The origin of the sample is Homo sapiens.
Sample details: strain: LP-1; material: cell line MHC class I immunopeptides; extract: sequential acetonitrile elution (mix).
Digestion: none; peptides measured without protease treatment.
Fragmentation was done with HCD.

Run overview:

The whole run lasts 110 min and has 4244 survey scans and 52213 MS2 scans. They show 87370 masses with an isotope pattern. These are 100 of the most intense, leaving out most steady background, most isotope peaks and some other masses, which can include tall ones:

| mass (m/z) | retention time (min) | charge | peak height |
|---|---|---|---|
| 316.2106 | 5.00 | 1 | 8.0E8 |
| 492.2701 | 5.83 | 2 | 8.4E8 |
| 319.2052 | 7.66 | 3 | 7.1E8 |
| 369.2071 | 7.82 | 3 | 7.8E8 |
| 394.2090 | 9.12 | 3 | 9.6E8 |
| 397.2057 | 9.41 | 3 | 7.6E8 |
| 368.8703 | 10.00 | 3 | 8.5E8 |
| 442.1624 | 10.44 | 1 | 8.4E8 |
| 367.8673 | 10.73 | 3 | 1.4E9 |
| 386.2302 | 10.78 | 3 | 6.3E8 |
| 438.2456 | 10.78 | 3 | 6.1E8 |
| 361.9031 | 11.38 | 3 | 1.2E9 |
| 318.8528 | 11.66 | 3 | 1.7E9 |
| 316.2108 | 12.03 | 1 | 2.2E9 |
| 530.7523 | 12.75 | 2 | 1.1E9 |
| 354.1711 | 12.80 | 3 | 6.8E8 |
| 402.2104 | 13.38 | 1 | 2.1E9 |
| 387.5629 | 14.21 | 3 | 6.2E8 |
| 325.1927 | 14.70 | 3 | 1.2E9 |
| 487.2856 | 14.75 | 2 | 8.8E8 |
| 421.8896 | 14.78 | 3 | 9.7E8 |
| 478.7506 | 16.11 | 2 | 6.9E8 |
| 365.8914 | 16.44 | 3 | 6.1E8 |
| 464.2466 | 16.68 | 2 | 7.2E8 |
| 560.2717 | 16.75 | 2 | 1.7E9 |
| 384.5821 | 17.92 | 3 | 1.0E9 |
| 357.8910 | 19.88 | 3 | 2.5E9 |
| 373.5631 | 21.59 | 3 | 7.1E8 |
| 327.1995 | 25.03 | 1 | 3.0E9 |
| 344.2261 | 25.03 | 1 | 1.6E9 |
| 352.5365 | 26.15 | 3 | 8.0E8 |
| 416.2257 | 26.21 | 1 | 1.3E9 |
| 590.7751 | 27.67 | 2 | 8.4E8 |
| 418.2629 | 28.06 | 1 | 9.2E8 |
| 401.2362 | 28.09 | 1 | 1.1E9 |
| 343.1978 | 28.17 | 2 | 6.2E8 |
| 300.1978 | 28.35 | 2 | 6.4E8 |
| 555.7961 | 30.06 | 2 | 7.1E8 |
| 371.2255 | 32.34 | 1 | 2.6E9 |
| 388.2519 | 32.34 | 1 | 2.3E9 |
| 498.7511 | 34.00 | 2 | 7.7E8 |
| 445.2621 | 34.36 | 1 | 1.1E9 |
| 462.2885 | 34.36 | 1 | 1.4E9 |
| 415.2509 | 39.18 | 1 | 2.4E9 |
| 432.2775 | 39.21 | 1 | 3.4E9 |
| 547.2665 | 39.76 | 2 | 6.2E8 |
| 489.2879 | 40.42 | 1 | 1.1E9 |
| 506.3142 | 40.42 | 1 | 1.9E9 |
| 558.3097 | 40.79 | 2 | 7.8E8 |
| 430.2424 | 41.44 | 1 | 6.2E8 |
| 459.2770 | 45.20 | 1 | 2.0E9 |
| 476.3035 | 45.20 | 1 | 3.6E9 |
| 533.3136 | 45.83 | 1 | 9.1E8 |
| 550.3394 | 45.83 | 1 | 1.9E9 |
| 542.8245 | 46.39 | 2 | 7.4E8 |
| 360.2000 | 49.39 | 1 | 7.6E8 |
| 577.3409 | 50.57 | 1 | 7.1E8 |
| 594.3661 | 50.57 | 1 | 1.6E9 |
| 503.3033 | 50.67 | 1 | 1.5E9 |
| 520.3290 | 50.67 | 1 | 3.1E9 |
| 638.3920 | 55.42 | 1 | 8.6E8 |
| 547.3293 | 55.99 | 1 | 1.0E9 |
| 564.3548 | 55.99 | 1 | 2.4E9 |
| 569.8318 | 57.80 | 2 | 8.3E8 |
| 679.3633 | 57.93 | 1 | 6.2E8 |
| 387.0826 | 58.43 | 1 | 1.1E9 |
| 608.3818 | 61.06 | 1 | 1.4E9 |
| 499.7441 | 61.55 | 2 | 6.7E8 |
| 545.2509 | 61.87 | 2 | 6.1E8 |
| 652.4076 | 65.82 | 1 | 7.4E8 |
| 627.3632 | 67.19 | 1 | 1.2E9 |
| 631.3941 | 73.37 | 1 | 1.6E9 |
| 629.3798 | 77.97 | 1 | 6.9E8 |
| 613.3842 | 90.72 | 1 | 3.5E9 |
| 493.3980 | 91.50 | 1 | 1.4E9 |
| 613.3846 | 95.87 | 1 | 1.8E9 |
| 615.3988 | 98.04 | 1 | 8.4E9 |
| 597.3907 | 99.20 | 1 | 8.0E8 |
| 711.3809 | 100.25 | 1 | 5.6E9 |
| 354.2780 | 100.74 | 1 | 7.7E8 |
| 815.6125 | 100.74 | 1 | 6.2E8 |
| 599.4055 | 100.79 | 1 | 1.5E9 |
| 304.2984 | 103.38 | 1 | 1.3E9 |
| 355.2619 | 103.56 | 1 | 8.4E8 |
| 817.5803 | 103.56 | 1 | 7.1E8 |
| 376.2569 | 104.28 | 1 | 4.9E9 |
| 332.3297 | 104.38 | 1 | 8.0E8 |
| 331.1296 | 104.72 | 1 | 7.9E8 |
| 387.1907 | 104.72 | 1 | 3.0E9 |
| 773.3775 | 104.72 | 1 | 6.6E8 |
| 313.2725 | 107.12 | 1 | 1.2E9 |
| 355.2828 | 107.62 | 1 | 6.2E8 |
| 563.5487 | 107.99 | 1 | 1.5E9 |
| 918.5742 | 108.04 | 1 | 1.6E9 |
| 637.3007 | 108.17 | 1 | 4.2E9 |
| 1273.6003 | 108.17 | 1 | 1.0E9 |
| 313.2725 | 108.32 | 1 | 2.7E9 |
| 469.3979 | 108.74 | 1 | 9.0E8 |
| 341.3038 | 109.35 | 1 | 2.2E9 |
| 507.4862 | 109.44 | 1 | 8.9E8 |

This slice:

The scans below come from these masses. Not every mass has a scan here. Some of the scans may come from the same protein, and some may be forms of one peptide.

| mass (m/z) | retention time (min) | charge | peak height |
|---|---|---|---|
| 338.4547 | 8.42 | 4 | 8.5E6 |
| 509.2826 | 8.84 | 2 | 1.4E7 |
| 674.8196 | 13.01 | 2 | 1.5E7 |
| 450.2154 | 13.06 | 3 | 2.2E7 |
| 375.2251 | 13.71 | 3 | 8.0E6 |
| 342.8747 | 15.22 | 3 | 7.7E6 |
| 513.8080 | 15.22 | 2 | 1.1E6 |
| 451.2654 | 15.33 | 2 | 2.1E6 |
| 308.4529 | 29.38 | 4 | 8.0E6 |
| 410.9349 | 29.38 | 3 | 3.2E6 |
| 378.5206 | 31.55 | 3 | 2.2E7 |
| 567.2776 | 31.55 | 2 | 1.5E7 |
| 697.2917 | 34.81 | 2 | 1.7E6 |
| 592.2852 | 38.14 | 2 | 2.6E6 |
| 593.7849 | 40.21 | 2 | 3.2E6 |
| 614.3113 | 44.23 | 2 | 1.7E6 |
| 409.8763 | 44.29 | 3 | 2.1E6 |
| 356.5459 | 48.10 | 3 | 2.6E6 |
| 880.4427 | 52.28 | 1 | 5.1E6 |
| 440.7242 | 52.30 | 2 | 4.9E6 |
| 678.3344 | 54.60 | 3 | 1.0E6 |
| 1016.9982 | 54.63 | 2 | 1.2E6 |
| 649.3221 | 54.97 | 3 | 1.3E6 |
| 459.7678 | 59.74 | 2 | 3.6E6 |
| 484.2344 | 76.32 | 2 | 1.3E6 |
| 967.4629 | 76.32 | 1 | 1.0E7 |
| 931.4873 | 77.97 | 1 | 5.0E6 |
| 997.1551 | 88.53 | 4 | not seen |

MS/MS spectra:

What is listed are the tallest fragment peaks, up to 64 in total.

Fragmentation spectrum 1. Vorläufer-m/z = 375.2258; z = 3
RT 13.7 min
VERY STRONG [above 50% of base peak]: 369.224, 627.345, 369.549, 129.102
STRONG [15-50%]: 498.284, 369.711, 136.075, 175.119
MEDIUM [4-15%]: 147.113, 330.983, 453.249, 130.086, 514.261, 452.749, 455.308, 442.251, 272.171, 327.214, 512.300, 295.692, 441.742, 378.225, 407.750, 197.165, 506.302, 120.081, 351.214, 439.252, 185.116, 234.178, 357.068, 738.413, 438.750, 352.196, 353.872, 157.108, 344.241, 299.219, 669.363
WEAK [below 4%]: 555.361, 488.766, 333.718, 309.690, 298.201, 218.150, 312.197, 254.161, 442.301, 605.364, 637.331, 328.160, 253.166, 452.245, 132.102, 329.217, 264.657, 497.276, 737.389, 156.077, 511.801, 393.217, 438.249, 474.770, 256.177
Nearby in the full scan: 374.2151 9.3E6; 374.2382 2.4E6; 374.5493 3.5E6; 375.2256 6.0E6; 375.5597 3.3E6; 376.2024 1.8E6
Top candidate: KIRIEDPPR (prob. 0.98)
Source protein: Actin-related protein 2 (ACTR2, P61160)
What each peak is:
ion	m/z
y1	175.119
y2	272.171
y3	369.224
y3^2	185.116
y7^2	441.742
y8^2	498.284
b6^2	378.225
y1-18	157.108
y2-18	254.161
y3-18	351.214
y3-17	352.196
b5-17^2	312.197
b6-17	738.413
b6-17^2	369.711
precursor-17^3	369.549
int(RIED)	514.261

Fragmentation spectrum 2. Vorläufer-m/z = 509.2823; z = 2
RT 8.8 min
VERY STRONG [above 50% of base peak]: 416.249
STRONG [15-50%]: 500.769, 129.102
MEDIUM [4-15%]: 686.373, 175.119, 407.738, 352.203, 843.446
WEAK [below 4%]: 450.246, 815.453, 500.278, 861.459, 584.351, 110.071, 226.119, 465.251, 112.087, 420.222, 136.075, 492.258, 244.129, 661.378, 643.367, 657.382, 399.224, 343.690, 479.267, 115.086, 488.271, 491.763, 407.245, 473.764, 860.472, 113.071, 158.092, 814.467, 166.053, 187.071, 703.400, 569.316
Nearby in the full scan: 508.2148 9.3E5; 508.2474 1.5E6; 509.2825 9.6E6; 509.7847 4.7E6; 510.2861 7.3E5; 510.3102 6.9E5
Top candidate: ADKPRGFAR (prob. 0.95)
Source protein: Chromobox protein homolog 3 (CBX3, Q13185)
What each peak is:
ion	m/z
y1	175.119
y4	450.246
y6	703.400
y6^2	352.203
y7^2	416.249
y8^2	473.764
b2	187.071
b8	843.446
y1-17	158.092
y6-17	686.373
y6-17^2	343.690
y7-17	814.467
y7-17^2	407.738
y8-17^2	465.251
a8	815.453
precursor-18^2	500.278
precursor-17^2	500.769
int(DK)	244.129
imm. R-17	112.087

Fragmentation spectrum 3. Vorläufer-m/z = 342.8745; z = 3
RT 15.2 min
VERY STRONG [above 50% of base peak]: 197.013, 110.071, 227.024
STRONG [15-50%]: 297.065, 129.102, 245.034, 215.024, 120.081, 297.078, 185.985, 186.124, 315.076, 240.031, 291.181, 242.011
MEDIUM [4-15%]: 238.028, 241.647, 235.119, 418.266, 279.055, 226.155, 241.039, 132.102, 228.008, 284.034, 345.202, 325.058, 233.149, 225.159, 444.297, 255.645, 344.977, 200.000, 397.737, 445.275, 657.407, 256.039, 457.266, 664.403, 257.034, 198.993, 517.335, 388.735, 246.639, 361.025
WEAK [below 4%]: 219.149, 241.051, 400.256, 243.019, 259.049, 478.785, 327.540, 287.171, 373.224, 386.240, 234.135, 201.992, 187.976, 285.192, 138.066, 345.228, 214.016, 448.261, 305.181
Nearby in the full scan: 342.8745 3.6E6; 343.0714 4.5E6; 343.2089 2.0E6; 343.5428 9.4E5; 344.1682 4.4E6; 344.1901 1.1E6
Top candidate: HPKFVGKTL (prob. 0.99)
Source protein: Porphobilinogen deaminase (HMBS, P08397)
What each peak is:
ion	m/z
y1	132.102
y2	233.149
y4	418.266
y5	517.335
y6	664.403
y8^2	445.275
b2	235.119
b4^2	255.645
b5^2	305.181
b7^2	397.737
b8^2	448.261
y4-18	400.256
b3-18	345.202
b4-18^2	246.639
b7-18^2	388.735
int(VGK)	285.192
int(GKT)	287.171
int(PKF)	373.224
int(VGKT)	386.240
int(PKFVGK)	657.407
imm. H	110.071
imm. F	120.081

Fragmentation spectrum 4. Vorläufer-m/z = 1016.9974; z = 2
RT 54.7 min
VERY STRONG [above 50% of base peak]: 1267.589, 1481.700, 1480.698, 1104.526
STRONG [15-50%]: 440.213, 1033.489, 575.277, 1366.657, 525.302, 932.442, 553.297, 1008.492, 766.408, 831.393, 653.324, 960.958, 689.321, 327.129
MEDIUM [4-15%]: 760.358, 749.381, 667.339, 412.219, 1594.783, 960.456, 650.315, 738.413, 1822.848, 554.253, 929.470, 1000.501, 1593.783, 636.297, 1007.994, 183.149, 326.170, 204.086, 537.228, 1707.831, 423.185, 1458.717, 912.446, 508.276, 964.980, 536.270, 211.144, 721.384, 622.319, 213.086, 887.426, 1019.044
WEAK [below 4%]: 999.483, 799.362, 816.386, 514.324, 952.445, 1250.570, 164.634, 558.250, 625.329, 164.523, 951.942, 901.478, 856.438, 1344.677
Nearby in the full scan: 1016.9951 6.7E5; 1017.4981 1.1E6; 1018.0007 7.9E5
Top candidate: LPDNINVYATTAANPRESS (prob. 0.99)
Source protein: Legumain (LGMN, Q99538)
What each peak is:
ion	m/z
y5	575.277
y6	689.321
y7	760.358
y8	831.393
y9	932.442
y10	1033.489
y11	1104.526
y12	1267.589
y13	1366.657
y14	1480.698
y15	1593.783
y16	1707.831
y17	1822.848
y18^2	960.456
b2	211.144
b3	326.170
b4	440.213
b5	553.297
b6	667.339
b7	766.408
b8	929.470
b9	1000.501
b13	1344.677
b14	1458.717
b16^2	856.438
y5-17	558.250
y12-17	1250.570
y18-17^2	951.942
b4-17	423.185
b5-17	536.270
b6-17	650.315
b7-17	749.381
b8-17	912.446
a2	183.149
a4	412.219
a5	525.302
a7	738.413
a8	901.478
precursor-18^2	1007.994
precursor-17^2	1008.492
int(PD)	213.086
int(PDN)	327.129
int(PDNIN)	554.253
int(PDNINV)	653.324
y18-17^2 iso1	952.445
y18^2 iso1	960.958
y14 iso1	1481.700
y15 iso1	1594.783

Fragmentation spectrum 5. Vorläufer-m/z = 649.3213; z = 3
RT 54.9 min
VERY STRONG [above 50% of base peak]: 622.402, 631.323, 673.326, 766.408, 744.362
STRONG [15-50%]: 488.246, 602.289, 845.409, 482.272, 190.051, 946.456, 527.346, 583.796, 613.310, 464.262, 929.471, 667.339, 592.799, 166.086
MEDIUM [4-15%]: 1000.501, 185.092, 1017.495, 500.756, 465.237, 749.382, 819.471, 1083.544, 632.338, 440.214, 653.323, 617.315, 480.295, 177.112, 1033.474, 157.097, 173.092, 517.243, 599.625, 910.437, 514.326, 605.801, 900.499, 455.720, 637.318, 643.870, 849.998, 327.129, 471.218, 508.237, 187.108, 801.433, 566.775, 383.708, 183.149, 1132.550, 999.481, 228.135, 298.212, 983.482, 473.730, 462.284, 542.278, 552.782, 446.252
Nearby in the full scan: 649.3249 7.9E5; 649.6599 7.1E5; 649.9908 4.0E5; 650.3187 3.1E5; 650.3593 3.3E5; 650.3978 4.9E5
Compared with scan 4, this peptide measures about 87.04 Da lighter. Recurring here: that scan's b4, b6, b7, b8 and b9. Moved by the same mass: scan 4's y5 to 488.246 (y4 here), y6 to 602.289 (y5 here), y7 to 673.326 (y6 here), y8 to 744.362 (y7 here), y9 to 845.409 (y8 here).
Top candidate: LPDNINVYATTAANPRES (prob. 0.90)
Source protein: Legumain (LGMN, Q99538)
What each peak is:
ion	m/z
y4	488.246
y5	602.289
y6	673.326
y7	744.362
y8	845.409
y9	946.456
y9^2	473.730
y10	1017.495
b4	440.214
b6	667.339
b7	766.408
b8	929.471
b9	1000.501
y4-17	471.218
y10-18	999.481
b7-17	749.382
b9-17	983.482
b10-18	1083.544
a2	183.149
int(AT)	173.092
int(NI)	228.135
int(PDN)	327.129
int(PDNINV)	653.323

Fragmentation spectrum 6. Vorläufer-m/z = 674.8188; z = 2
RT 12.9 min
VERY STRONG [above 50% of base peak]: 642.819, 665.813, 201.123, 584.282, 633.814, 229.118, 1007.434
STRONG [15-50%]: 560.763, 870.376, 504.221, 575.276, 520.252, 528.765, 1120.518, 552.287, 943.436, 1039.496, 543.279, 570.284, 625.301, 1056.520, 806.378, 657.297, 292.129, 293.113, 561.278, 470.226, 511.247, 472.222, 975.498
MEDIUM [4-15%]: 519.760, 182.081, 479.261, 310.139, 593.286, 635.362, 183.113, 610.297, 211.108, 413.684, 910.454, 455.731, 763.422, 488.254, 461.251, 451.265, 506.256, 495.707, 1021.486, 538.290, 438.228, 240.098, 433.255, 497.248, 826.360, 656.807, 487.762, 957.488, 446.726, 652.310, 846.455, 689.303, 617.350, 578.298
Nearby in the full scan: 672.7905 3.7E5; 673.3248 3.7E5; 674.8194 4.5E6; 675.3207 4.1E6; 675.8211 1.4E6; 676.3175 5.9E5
Top candidate: EVLHRQM[Oxidation]EQY (prob. 0.99)
Source protein: Pleckstrin homology domain-containing family A member 7 (PLEKHA7, Q6IQ23)
What each peak is:
ion	m/z
y1	182.081
y2	310.139
y6	870.376
y7	1007.434
y7^2	504.221
y8	1120.518
y8^2	560.763
y9^2	610.297
b2	229.118
b4	479.261
b5	635.362
b6	763.422
b7	910.454
b7^2	455.731
b8	1039.496
b8^2	520.252
b9^2	584.282
y2-18	292.129
y2-17	293.113
y6-64	806.378
y7-64	943.436
y7-64^2	472.222
y7-17^2	495.707
y8-64	1056.520
y8-64^2	528.765
y9-64^2	578.298
b2-18	211.108
b4-18	461.251
b5-18	617.350
b7-64	846.455
b7-18^2	446.726
b8-64	975.498
b8-18	1021.486
b8-18^2	511.247
b9-18^2	575.276
a2	201.123
a4	451.265
precursor-64^2	642.819
precursor-18^2	665.813

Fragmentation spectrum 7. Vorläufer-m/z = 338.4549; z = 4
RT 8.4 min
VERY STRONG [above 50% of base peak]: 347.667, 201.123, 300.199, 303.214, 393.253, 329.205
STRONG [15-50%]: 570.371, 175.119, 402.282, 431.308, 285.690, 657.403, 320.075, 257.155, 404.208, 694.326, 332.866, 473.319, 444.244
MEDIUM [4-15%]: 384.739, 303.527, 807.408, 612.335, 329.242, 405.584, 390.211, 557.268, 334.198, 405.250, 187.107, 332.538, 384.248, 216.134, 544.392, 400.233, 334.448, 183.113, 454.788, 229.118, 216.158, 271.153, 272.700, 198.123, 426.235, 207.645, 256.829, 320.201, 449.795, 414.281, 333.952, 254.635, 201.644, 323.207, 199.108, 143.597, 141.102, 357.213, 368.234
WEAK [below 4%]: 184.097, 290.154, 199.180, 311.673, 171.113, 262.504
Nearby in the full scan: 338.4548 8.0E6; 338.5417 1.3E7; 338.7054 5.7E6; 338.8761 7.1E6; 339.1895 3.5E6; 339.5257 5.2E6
Top candidate: HVRDADLLKKR (prob. 0.99)
Source protein: EH domain-binding protein 1-like protein 1 (EHBP1L1, Q8N3D4)
What each peak is:
ion	m/z
y1	175.119
y2	303.214
y3	431.308
y3^2	216.158
y4	544.392
y4^2	272.700
y5^2	329.242
y10^3	405.250
b4^2	254.635
b5^2	290.154
b6	694.326
b6^2	347.667
b7	807.408
b7^2	404.208
y2-17^2	143.597
y3-17	414.281
y3-17^2	207.645
precursor-18^4	333.952
precursor-17^4	334.198
precursor-17^4 iso1	334.448
y10^3 iso1	405.584

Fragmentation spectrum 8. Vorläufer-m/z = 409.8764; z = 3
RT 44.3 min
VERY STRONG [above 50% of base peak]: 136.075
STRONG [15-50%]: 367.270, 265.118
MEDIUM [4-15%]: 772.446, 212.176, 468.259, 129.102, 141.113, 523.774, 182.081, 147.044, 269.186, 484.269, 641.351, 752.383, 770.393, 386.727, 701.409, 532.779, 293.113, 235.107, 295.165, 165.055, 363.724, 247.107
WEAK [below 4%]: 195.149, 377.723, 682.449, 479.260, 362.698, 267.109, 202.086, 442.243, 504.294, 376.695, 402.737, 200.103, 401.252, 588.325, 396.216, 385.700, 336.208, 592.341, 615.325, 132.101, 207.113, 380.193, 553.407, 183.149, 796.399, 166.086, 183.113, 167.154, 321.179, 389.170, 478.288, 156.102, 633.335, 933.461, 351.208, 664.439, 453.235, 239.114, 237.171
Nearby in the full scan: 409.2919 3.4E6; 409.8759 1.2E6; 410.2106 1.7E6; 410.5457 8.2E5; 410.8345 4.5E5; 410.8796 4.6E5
Top candidate: YEYALRHLY (prob. 0.99)
Source protein: Legumain (LGMN, Q99538)
What each peak is:
ion	m/z
y1	182.081
y2	295.165
y4	588.325
y5	701.409
y5^2	351.208
y6	772.446
y6^2	386.727
y7^2	468.259
y8^2	532.779
b2	293.113
b6	796.399
b7	933.461
b8^2	523.774
a2	265.118
int(YA-28)	207.113
int(YA)	235.107
int(ALRH)	478.288
int(YALR)	504.294
imm. Y	136.075

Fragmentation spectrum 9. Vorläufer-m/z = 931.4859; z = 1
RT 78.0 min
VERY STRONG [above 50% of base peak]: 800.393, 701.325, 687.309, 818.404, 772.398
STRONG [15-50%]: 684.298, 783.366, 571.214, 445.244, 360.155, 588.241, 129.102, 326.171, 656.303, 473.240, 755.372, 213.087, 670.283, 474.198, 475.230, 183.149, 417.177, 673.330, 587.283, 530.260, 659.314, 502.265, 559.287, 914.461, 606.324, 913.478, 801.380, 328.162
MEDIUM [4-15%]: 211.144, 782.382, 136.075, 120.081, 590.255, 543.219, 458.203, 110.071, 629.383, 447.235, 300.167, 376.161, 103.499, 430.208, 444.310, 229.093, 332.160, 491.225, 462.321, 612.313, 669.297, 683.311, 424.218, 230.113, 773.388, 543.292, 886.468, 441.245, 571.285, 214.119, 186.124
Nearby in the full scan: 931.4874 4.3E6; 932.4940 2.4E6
Top candidate: LPDFGGNVL (prob. 0.98)
Source protein: Protein transport protein Sec16A (SEC16A, O15027)
What each peak is:
ion	m/z
y6	606.324
y8	818.404
b2	211.144
b3	326.171
b4	473.240
b5	530.260
b6	587.283
b7	701.325
b8	800.393
y8-17	801.380
b7-18	683.311
b7-17	684.298
b8-18	782.382
b8-17	783.366
a2	183.149
a4	445.244
a5	502.265
a6	559.287
a7	673.330
a8	772.398
precursor-18	913.478
precursor-17	914.461
int(NV-28)	186.124
int(PD)	213.087
int(NV)	214.119
int(GGN)	229.093
int(GGNV)	328.162
int(PDF)	360.155
int(FGGN)	376.161
int(PDFG)	417.177
int(PDFGG)	474.198
int(PDFGGN)	588.241
imm. F	120.081

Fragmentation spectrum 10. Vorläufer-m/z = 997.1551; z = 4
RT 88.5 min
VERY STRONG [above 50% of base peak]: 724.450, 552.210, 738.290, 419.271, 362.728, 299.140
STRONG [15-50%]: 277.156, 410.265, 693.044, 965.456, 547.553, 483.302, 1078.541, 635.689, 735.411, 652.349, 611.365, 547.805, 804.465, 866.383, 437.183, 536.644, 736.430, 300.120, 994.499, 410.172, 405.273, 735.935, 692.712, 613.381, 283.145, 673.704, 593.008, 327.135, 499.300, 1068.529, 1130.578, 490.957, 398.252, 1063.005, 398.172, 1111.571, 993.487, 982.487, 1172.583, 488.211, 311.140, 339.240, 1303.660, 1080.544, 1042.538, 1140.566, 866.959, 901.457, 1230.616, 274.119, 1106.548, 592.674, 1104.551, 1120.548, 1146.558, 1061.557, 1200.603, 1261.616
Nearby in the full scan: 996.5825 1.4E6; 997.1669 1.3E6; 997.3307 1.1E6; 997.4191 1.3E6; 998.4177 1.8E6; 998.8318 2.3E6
Top candidate: unknown

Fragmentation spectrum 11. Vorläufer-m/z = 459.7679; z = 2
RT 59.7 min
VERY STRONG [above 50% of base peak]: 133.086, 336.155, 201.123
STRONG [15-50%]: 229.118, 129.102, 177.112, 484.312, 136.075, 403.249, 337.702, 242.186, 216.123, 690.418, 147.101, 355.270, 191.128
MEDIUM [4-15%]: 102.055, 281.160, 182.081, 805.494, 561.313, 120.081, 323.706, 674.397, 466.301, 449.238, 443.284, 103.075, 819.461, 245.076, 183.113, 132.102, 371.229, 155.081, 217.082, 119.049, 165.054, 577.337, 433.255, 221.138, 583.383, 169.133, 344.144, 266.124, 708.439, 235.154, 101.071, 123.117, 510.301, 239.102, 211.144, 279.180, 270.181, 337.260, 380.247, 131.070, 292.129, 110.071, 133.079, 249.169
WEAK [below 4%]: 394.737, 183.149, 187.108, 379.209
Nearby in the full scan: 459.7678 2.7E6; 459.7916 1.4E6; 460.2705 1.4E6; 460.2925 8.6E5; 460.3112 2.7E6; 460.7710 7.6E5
Top candidate: VELKIPGY (prob. 0.99)
Source protein: Protein Njmu-R1 (C17orf75, Q9HAS0)
What each peak is:
ion	m/z
y1	182.081
y2	239.102
y3	336.155
y4	449.238
y5	577.337
y6	690.418
y7	819.461
b2	229.118
b5	583.383
a2	201.123
int(LKI)	355.270
int(ELK)	371.229
int(ELKI)	484.312
imm. E	102.055
imm. Y	136.075

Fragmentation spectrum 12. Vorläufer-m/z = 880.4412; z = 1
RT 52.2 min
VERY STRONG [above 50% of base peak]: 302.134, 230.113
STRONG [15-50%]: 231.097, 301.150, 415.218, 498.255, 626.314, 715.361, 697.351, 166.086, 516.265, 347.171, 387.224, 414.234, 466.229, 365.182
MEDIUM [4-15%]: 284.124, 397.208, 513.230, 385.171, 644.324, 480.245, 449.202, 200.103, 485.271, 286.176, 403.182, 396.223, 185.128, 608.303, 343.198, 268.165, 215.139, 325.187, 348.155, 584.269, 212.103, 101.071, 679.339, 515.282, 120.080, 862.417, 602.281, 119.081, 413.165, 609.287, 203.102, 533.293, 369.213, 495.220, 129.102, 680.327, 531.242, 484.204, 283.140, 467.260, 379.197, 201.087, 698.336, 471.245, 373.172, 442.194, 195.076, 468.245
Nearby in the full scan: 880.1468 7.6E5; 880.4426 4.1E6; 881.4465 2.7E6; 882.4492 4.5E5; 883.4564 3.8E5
Top candidate: TEALTQAF (prob. 0.99)
Source protein: RuvB-like 2 (RUVBL2, Q9Y230)
What each peak is:
ion	m/z
y1	166.086
y3	365.182
y4	466.229
b2	231.097
b3	302.134
b4	415.218
b5	516.265
b6	644.324
b7	715.361
y3-18	347.171
y4-17	449.202
b4-18	397.208
b5-18	498.255
b6-18	626.314
b7-18	697.351
b7-17	698.336
a2	203.102
a4	387.224
int(AL)	185.128
int(QA)	200.103
int(EA)	201.087
int(TQ-18)	212.103
int(LT)	215.139
int(TQ)	230.113
int(ALT-18)	268.165
int(TQA-18)	283.140
int(ALT)	286.176
int(TQA)	301.150
int(LTQ-18)	325.187
int(LTQ)	343.198
int(ALTQ)	414.234
imm. Q	101.071
imm. F	120.080

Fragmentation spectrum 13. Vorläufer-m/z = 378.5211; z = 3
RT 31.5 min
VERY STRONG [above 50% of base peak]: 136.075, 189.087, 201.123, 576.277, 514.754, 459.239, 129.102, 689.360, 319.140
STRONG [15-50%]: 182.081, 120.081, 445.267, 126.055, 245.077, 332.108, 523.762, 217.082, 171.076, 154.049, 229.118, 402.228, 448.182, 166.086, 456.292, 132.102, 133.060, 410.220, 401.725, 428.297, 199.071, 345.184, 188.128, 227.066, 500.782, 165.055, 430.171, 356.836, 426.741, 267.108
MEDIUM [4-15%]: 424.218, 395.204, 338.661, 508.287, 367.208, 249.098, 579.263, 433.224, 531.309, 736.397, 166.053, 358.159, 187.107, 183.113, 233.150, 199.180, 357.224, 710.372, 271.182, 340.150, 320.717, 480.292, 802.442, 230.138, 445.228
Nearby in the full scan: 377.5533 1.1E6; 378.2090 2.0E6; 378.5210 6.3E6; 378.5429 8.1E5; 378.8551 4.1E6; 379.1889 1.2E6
Top candidate: SEDLLKEHY (prob. 0.99)
Source protein: Nucleoside diphosphate kinase A (NME1, P15531)
What each peak is:
ion	m/z
y1	182.081
y2	319.140
y3	448.182
y4	576.277
y5	689.360
y5^2	345.184
y6	802.442
y6^2	401.725
y7^2	459.239
y8^2	523.762
b2	217.082
b3	332.108
y3-18	430.171
y8-18^2	514.754
b2-18	199.071
a2	189.087
int(DL-28)	201.123
int(ED-18)	227.066
int(DL)	229.118
int(ED)	245.077
int(EH-18)	249.098
int(EH)	267.108
int(EDL-18)	340.150
int(EDL)	358.159
int(KEH)	395.204
int(LKEH)	508.287
imm. Y	136.075

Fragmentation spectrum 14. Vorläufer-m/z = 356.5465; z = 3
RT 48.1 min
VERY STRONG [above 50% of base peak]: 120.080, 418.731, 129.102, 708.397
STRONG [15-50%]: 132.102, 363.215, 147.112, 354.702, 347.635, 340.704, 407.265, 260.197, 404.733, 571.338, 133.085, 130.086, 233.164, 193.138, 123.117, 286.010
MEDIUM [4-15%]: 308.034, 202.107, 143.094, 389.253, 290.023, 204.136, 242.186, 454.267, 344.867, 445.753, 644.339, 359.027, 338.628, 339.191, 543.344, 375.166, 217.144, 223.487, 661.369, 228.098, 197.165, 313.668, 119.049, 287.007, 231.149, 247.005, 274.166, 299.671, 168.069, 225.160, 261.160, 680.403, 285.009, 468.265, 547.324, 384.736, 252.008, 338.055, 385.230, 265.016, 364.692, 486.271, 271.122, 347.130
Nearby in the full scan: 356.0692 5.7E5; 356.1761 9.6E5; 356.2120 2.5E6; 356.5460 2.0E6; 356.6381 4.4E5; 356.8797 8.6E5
Top candidate: KLFNGTFLK (prob. 0.99)
Source protein: Vacuolar fusion protein CCZ1 homolog (CCZ1, P86791)
What each peak is:
ion	m/z
y1	147.112
y2	260.197
y3	407.265
y3^2	204.136
b2	242.186
b3	389.253
b6	661.369
y1-18	129.102
y1-17	130.086
y5-18	547.324
y5-18^2	274.166
b2-17	225.160
b4-17	486.271
b6-17	644.339
imm. F	120.080

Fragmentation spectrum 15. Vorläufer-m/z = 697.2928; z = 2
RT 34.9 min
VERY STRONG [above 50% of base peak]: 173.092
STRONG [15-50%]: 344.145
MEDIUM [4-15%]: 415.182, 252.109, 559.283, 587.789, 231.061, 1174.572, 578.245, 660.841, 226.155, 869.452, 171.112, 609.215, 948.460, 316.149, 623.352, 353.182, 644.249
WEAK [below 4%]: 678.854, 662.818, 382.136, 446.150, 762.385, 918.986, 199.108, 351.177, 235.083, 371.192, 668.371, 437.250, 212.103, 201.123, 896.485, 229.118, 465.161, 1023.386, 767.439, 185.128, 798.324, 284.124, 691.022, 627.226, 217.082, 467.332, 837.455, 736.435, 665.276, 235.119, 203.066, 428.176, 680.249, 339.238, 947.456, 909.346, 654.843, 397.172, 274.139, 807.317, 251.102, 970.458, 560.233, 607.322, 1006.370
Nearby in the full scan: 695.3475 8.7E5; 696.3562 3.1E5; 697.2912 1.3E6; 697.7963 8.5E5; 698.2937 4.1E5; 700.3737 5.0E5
Top candidate: DDIAYSEDNPTPG (prob. 0.99)
Source protein: Legumain (LGMN, Q99538)
What each peak is:
ion	m/z
y2	173.092
y3	274.139
y4	371.192
b2	231.061
b3	344.145
b4	415.182
b5	578.245
b6	665.276
b8	909.346
b9	1023.386
y4-18	353.182
y8-18	798.324
b4-18	397.172
b5-18	560.233
b9-17	1006.370
a2	203.066
a3	316.149
int(PT-28)	171.112
int(IA)	185.128
int(PT)	199.108
int(DI-28)	201.123
int(NP)	212.103
int(SE)	217.082
int(DI)	229.118
int(YS)	251.102
int(DNPT)	428.176
int(SEDN)	446.150

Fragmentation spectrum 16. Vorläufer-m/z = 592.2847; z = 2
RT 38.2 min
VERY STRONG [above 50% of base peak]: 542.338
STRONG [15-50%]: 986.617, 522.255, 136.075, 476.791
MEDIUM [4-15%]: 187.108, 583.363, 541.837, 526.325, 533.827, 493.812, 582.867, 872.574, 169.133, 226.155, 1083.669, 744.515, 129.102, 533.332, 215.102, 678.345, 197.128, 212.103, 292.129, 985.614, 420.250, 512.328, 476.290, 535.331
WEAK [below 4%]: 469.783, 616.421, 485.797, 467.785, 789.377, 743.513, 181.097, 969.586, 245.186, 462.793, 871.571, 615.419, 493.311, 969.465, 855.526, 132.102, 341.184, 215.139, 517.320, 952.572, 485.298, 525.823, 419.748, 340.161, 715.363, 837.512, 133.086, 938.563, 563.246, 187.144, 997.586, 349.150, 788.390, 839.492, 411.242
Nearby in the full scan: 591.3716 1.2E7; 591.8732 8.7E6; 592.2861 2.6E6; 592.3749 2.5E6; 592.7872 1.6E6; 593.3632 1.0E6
Top candidate: DVYQGVPKDY (prob. 0.90)
Source protein: Legumain (LGMN, Q99538)
What each peak is:
ion	m/z
y4	522.255
y6	678.345
y8	969.465
b2	215.102
b5	563.246
y7-18	788.390
y7-17	789.377
a2	187.108
imm. Y	136.075

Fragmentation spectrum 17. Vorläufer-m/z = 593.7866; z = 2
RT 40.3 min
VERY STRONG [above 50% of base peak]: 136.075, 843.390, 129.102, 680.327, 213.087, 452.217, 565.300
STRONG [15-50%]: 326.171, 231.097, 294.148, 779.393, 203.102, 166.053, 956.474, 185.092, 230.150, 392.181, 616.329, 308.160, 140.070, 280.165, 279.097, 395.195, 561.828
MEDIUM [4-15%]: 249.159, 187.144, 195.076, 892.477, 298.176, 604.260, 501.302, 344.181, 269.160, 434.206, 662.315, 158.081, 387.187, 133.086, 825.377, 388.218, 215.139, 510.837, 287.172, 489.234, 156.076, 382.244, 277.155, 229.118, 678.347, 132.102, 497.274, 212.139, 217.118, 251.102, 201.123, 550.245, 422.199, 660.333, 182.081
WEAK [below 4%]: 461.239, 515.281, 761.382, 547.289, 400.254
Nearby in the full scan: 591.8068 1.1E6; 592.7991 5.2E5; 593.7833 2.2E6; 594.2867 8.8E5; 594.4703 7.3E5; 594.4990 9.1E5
Top candidate: ETIYDLGTKM[Oxidation] (prob. 0.99)
Source protein: RuvB-like 2 (RUVBL2, Q9Y230)
What each peak is:
ion	m/z
y1	166.053
y2	294.148
y3	395.195
y4	452.217
y5	565.300
y6	680.327
y7	843.390
y7^2	422.199
y8	956.474
b2	231.097
b3	344.181
y2-64	230.150
y4-64	388.218
y4-18	434.206
y5-64	501.302
y5-18	547.289
y6-64	616.329
y6-18	662.315
y7-64	779.393
y7-18	825.377
y8-64	892.477
b2-18	213.087
b3-18	326.171
b4-18	489.234
b5-18	604.260
a2	203.102
int(TI-28)	187.144
int(DL-28)	201.123
int(TI)	215.139
int(DL)	229.118
int(IY-28)	249.159
int(YD-28)	251.102
int(GTK-18)	269.160
int(IY)	277.155
int(YD)	279.097
int(GTK)	287.172
int(DLGT)	387.187
int(IYD)	392.181
int(LGTK)	400.254
imm. Y	136.075

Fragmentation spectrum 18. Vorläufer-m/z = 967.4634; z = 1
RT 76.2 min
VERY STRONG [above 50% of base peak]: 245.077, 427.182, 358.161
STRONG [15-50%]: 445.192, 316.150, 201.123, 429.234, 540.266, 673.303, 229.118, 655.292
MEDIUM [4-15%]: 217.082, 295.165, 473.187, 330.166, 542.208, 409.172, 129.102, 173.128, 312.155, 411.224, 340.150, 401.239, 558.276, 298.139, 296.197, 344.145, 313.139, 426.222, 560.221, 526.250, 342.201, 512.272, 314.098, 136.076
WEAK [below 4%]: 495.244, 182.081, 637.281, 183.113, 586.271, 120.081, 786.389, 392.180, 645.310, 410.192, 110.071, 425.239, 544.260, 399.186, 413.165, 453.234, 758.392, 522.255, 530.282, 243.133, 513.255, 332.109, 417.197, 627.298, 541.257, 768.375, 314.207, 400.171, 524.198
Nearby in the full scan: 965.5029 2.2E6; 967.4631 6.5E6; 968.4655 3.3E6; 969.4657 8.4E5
Top candidate: DEISIDLY (prob. 0.99)
Source protein: Mediator of RNA polymerase II transcription subunit 22 (MED22, Q15528)
What each peak is:
ion	m/z
y1	182.081
y2	295.165
y3	410.192
b2	245.077
b3	358.161
b4	445.192
b5	558.276
b6	673.303
b7	786.389
y3-18	392.180
b4-18	427.182
b5-18	540.266
b6-18	655.292
b7-18	768.375
a2	217.082
a3	330.166
a4	417.197
a5	530.282
a6	645.310
a7	758.392
int(IS-28)	173.128
int(IS-18)	183.113
int(IS)	201.123
int(ID)	229.118
int(EI)	243.133
int(ISI-18)	296.197
int(SID-18)	298.139
int(ISI)	314.207
int(SID)	316.150
int(IDL)	342.201
int(ISID)	429.234
imm. Y	136.076

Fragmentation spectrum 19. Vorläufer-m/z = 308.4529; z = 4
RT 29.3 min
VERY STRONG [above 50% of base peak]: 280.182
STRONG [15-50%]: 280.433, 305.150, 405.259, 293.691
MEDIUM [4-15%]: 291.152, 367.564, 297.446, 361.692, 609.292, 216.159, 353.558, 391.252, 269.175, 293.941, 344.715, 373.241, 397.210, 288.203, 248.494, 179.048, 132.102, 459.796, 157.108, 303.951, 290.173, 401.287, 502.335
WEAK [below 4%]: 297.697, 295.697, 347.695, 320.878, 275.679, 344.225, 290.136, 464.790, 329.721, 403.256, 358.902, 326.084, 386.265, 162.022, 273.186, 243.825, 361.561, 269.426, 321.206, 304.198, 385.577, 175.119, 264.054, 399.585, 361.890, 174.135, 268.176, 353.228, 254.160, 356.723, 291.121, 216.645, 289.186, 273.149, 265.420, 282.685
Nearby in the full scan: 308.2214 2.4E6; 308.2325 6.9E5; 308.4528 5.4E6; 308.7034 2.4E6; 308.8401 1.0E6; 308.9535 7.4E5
Top candidate: RRFLRTLRL (prob. 0.90)
Source protein: ATP-dependent DNA helicase PIF1 (PIF1, Q9H611)
What each peak is:
ion	m/z
y1	132.102
y2	288.203
y3	401.287
y4	502.335
y5^2	329.721
y6^2	386.265
y7^2	459.796
y8^3	358.902
y8^4	269.426
b2^2	157.108
b5^3	243.825
y5-17^2	321.206
b5-17^2	356.723
precursor-18^4	303.951
precursor-17^4	304.198

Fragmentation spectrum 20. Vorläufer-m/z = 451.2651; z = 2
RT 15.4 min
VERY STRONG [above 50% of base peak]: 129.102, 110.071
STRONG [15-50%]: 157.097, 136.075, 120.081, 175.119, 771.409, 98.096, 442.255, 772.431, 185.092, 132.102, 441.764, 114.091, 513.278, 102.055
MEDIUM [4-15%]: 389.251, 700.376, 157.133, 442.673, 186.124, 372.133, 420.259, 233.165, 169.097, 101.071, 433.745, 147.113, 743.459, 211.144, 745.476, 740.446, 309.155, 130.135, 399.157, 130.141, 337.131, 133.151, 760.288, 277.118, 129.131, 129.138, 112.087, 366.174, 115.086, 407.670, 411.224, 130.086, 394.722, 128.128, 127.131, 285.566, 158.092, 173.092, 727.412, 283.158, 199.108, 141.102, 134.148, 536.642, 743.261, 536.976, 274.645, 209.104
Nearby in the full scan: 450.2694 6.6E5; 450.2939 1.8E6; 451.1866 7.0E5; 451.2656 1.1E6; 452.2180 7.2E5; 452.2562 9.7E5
Top candidate: IAGRDITR (prob. 0.60)
Source protein: Actin-related protein 2 (ACTR2, P61160), if the peptide is right
What each peak is:
ion	m/z
y1	175.119
y3	389.251
y7^2	394.722
b5	513.278
b7	727.412
y1-17	158.092
y6-17	700.376
y7-17	771.409
a2	157.133
precursor-18^2	442.255
imm. R-17	112.087

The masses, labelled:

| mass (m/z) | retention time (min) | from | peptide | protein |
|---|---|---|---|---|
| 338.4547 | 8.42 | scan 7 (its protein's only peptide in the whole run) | HVRDADLLKKR | EHBP1L1 (rests on one peptide) |
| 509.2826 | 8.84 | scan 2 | ADKPRGFAR | CBX3 |
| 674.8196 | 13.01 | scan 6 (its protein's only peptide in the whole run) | EVLHRQM[Oxidation]EQY | PLEKHA7 (rests on one peptide) |
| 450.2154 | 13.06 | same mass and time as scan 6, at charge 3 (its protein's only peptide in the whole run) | EVLHRQM[Oxidation]EQY | PLEKHA7 (rests on one peptide) |
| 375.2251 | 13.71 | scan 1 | KIRIEDPPR | ACTR2 |
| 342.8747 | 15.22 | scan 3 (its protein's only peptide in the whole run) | HPKFVGKTL | HMBS (rests on one peptide) |
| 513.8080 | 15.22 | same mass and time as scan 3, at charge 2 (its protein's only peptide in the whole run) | HPKFVGKTL | HMBS (rests on one peptide) |
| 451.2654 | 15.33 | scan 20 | IAGRDITR (uncertain) | ACTR2, if the peptide is right |
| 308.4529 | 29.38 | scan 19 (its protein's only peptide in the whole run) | RRFLRTLRL | PIF1 (rests on one peptide) |
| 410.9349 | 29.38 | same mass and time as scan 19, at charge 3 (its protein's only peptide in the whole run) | RRFLRTLRL | PIF1 (rests on one peptide) |
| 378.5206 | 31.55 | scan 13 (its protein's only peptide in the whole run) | SEDLLKEHY | NME1 (rests on one peptide) |
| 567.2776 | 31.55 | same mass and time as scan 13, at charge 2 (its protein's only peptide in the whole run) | SEDLLKEHY | NME1 (rests on one peptide) |
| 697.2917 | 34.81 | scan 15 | DDIAYSEDNPTPG | LGMN |
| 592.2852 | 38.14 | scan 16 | DVYQGVPKDY | LGMN |
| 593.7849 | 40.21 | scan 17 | ETIYDLGTKM[Oxidation] | RUVBL2 |
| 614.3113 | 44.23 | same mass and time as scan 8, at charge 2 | YEYALRHLY | LGMN |
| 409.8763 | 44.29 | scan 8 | YEYALRHLY | LGMN |
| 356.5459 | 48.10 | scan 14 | KLFNGTFLK | CCZ1 |
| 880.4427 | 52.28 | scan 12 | TEALTQAF | RUVBL2 |
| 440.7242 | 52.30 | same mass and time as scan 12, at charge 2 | TEALTQAF | RUVBL2 |
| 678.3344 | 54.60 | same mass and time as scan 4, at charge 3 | LPDNINVYATTAANPRESS | LGMN |
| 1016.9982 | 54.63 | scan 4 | LPDNINVYATTAANPRESS | LGMN |
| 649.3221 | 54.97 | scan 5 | LPDNINVYATTAANPRES | LGMN |
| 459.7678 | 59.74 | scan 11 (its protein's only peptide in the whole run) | VELKIPGY | C17orf75 (rests on one peptide) |
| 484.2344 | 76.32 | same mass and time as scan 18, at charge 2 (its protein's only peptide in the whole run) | DEISIDLY | MED22 (rests on one peptide) |
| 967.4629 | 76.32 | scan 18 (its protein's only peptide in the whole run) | DEISIDLY | MED22 (rests on one peptide) |
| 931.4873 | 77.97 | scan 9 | LPDFGGNVL | SEC16A |
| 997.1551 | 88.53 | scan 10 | unlabelled | - |

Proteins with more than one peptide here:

- Scans 4, 5, 8, 15 and 16: 5 peptides of Legumain (LGMN, Q99538). These scans cover residues 72-84, 94-103, 198-216 and 398-406 of its 433 residues.
- Scans 12 and 17: 2 peptides of RuvB-like 2 (RUVBL2, Q9Y230). These scans cover residues 116-123 and 169-178 of its 463 residues.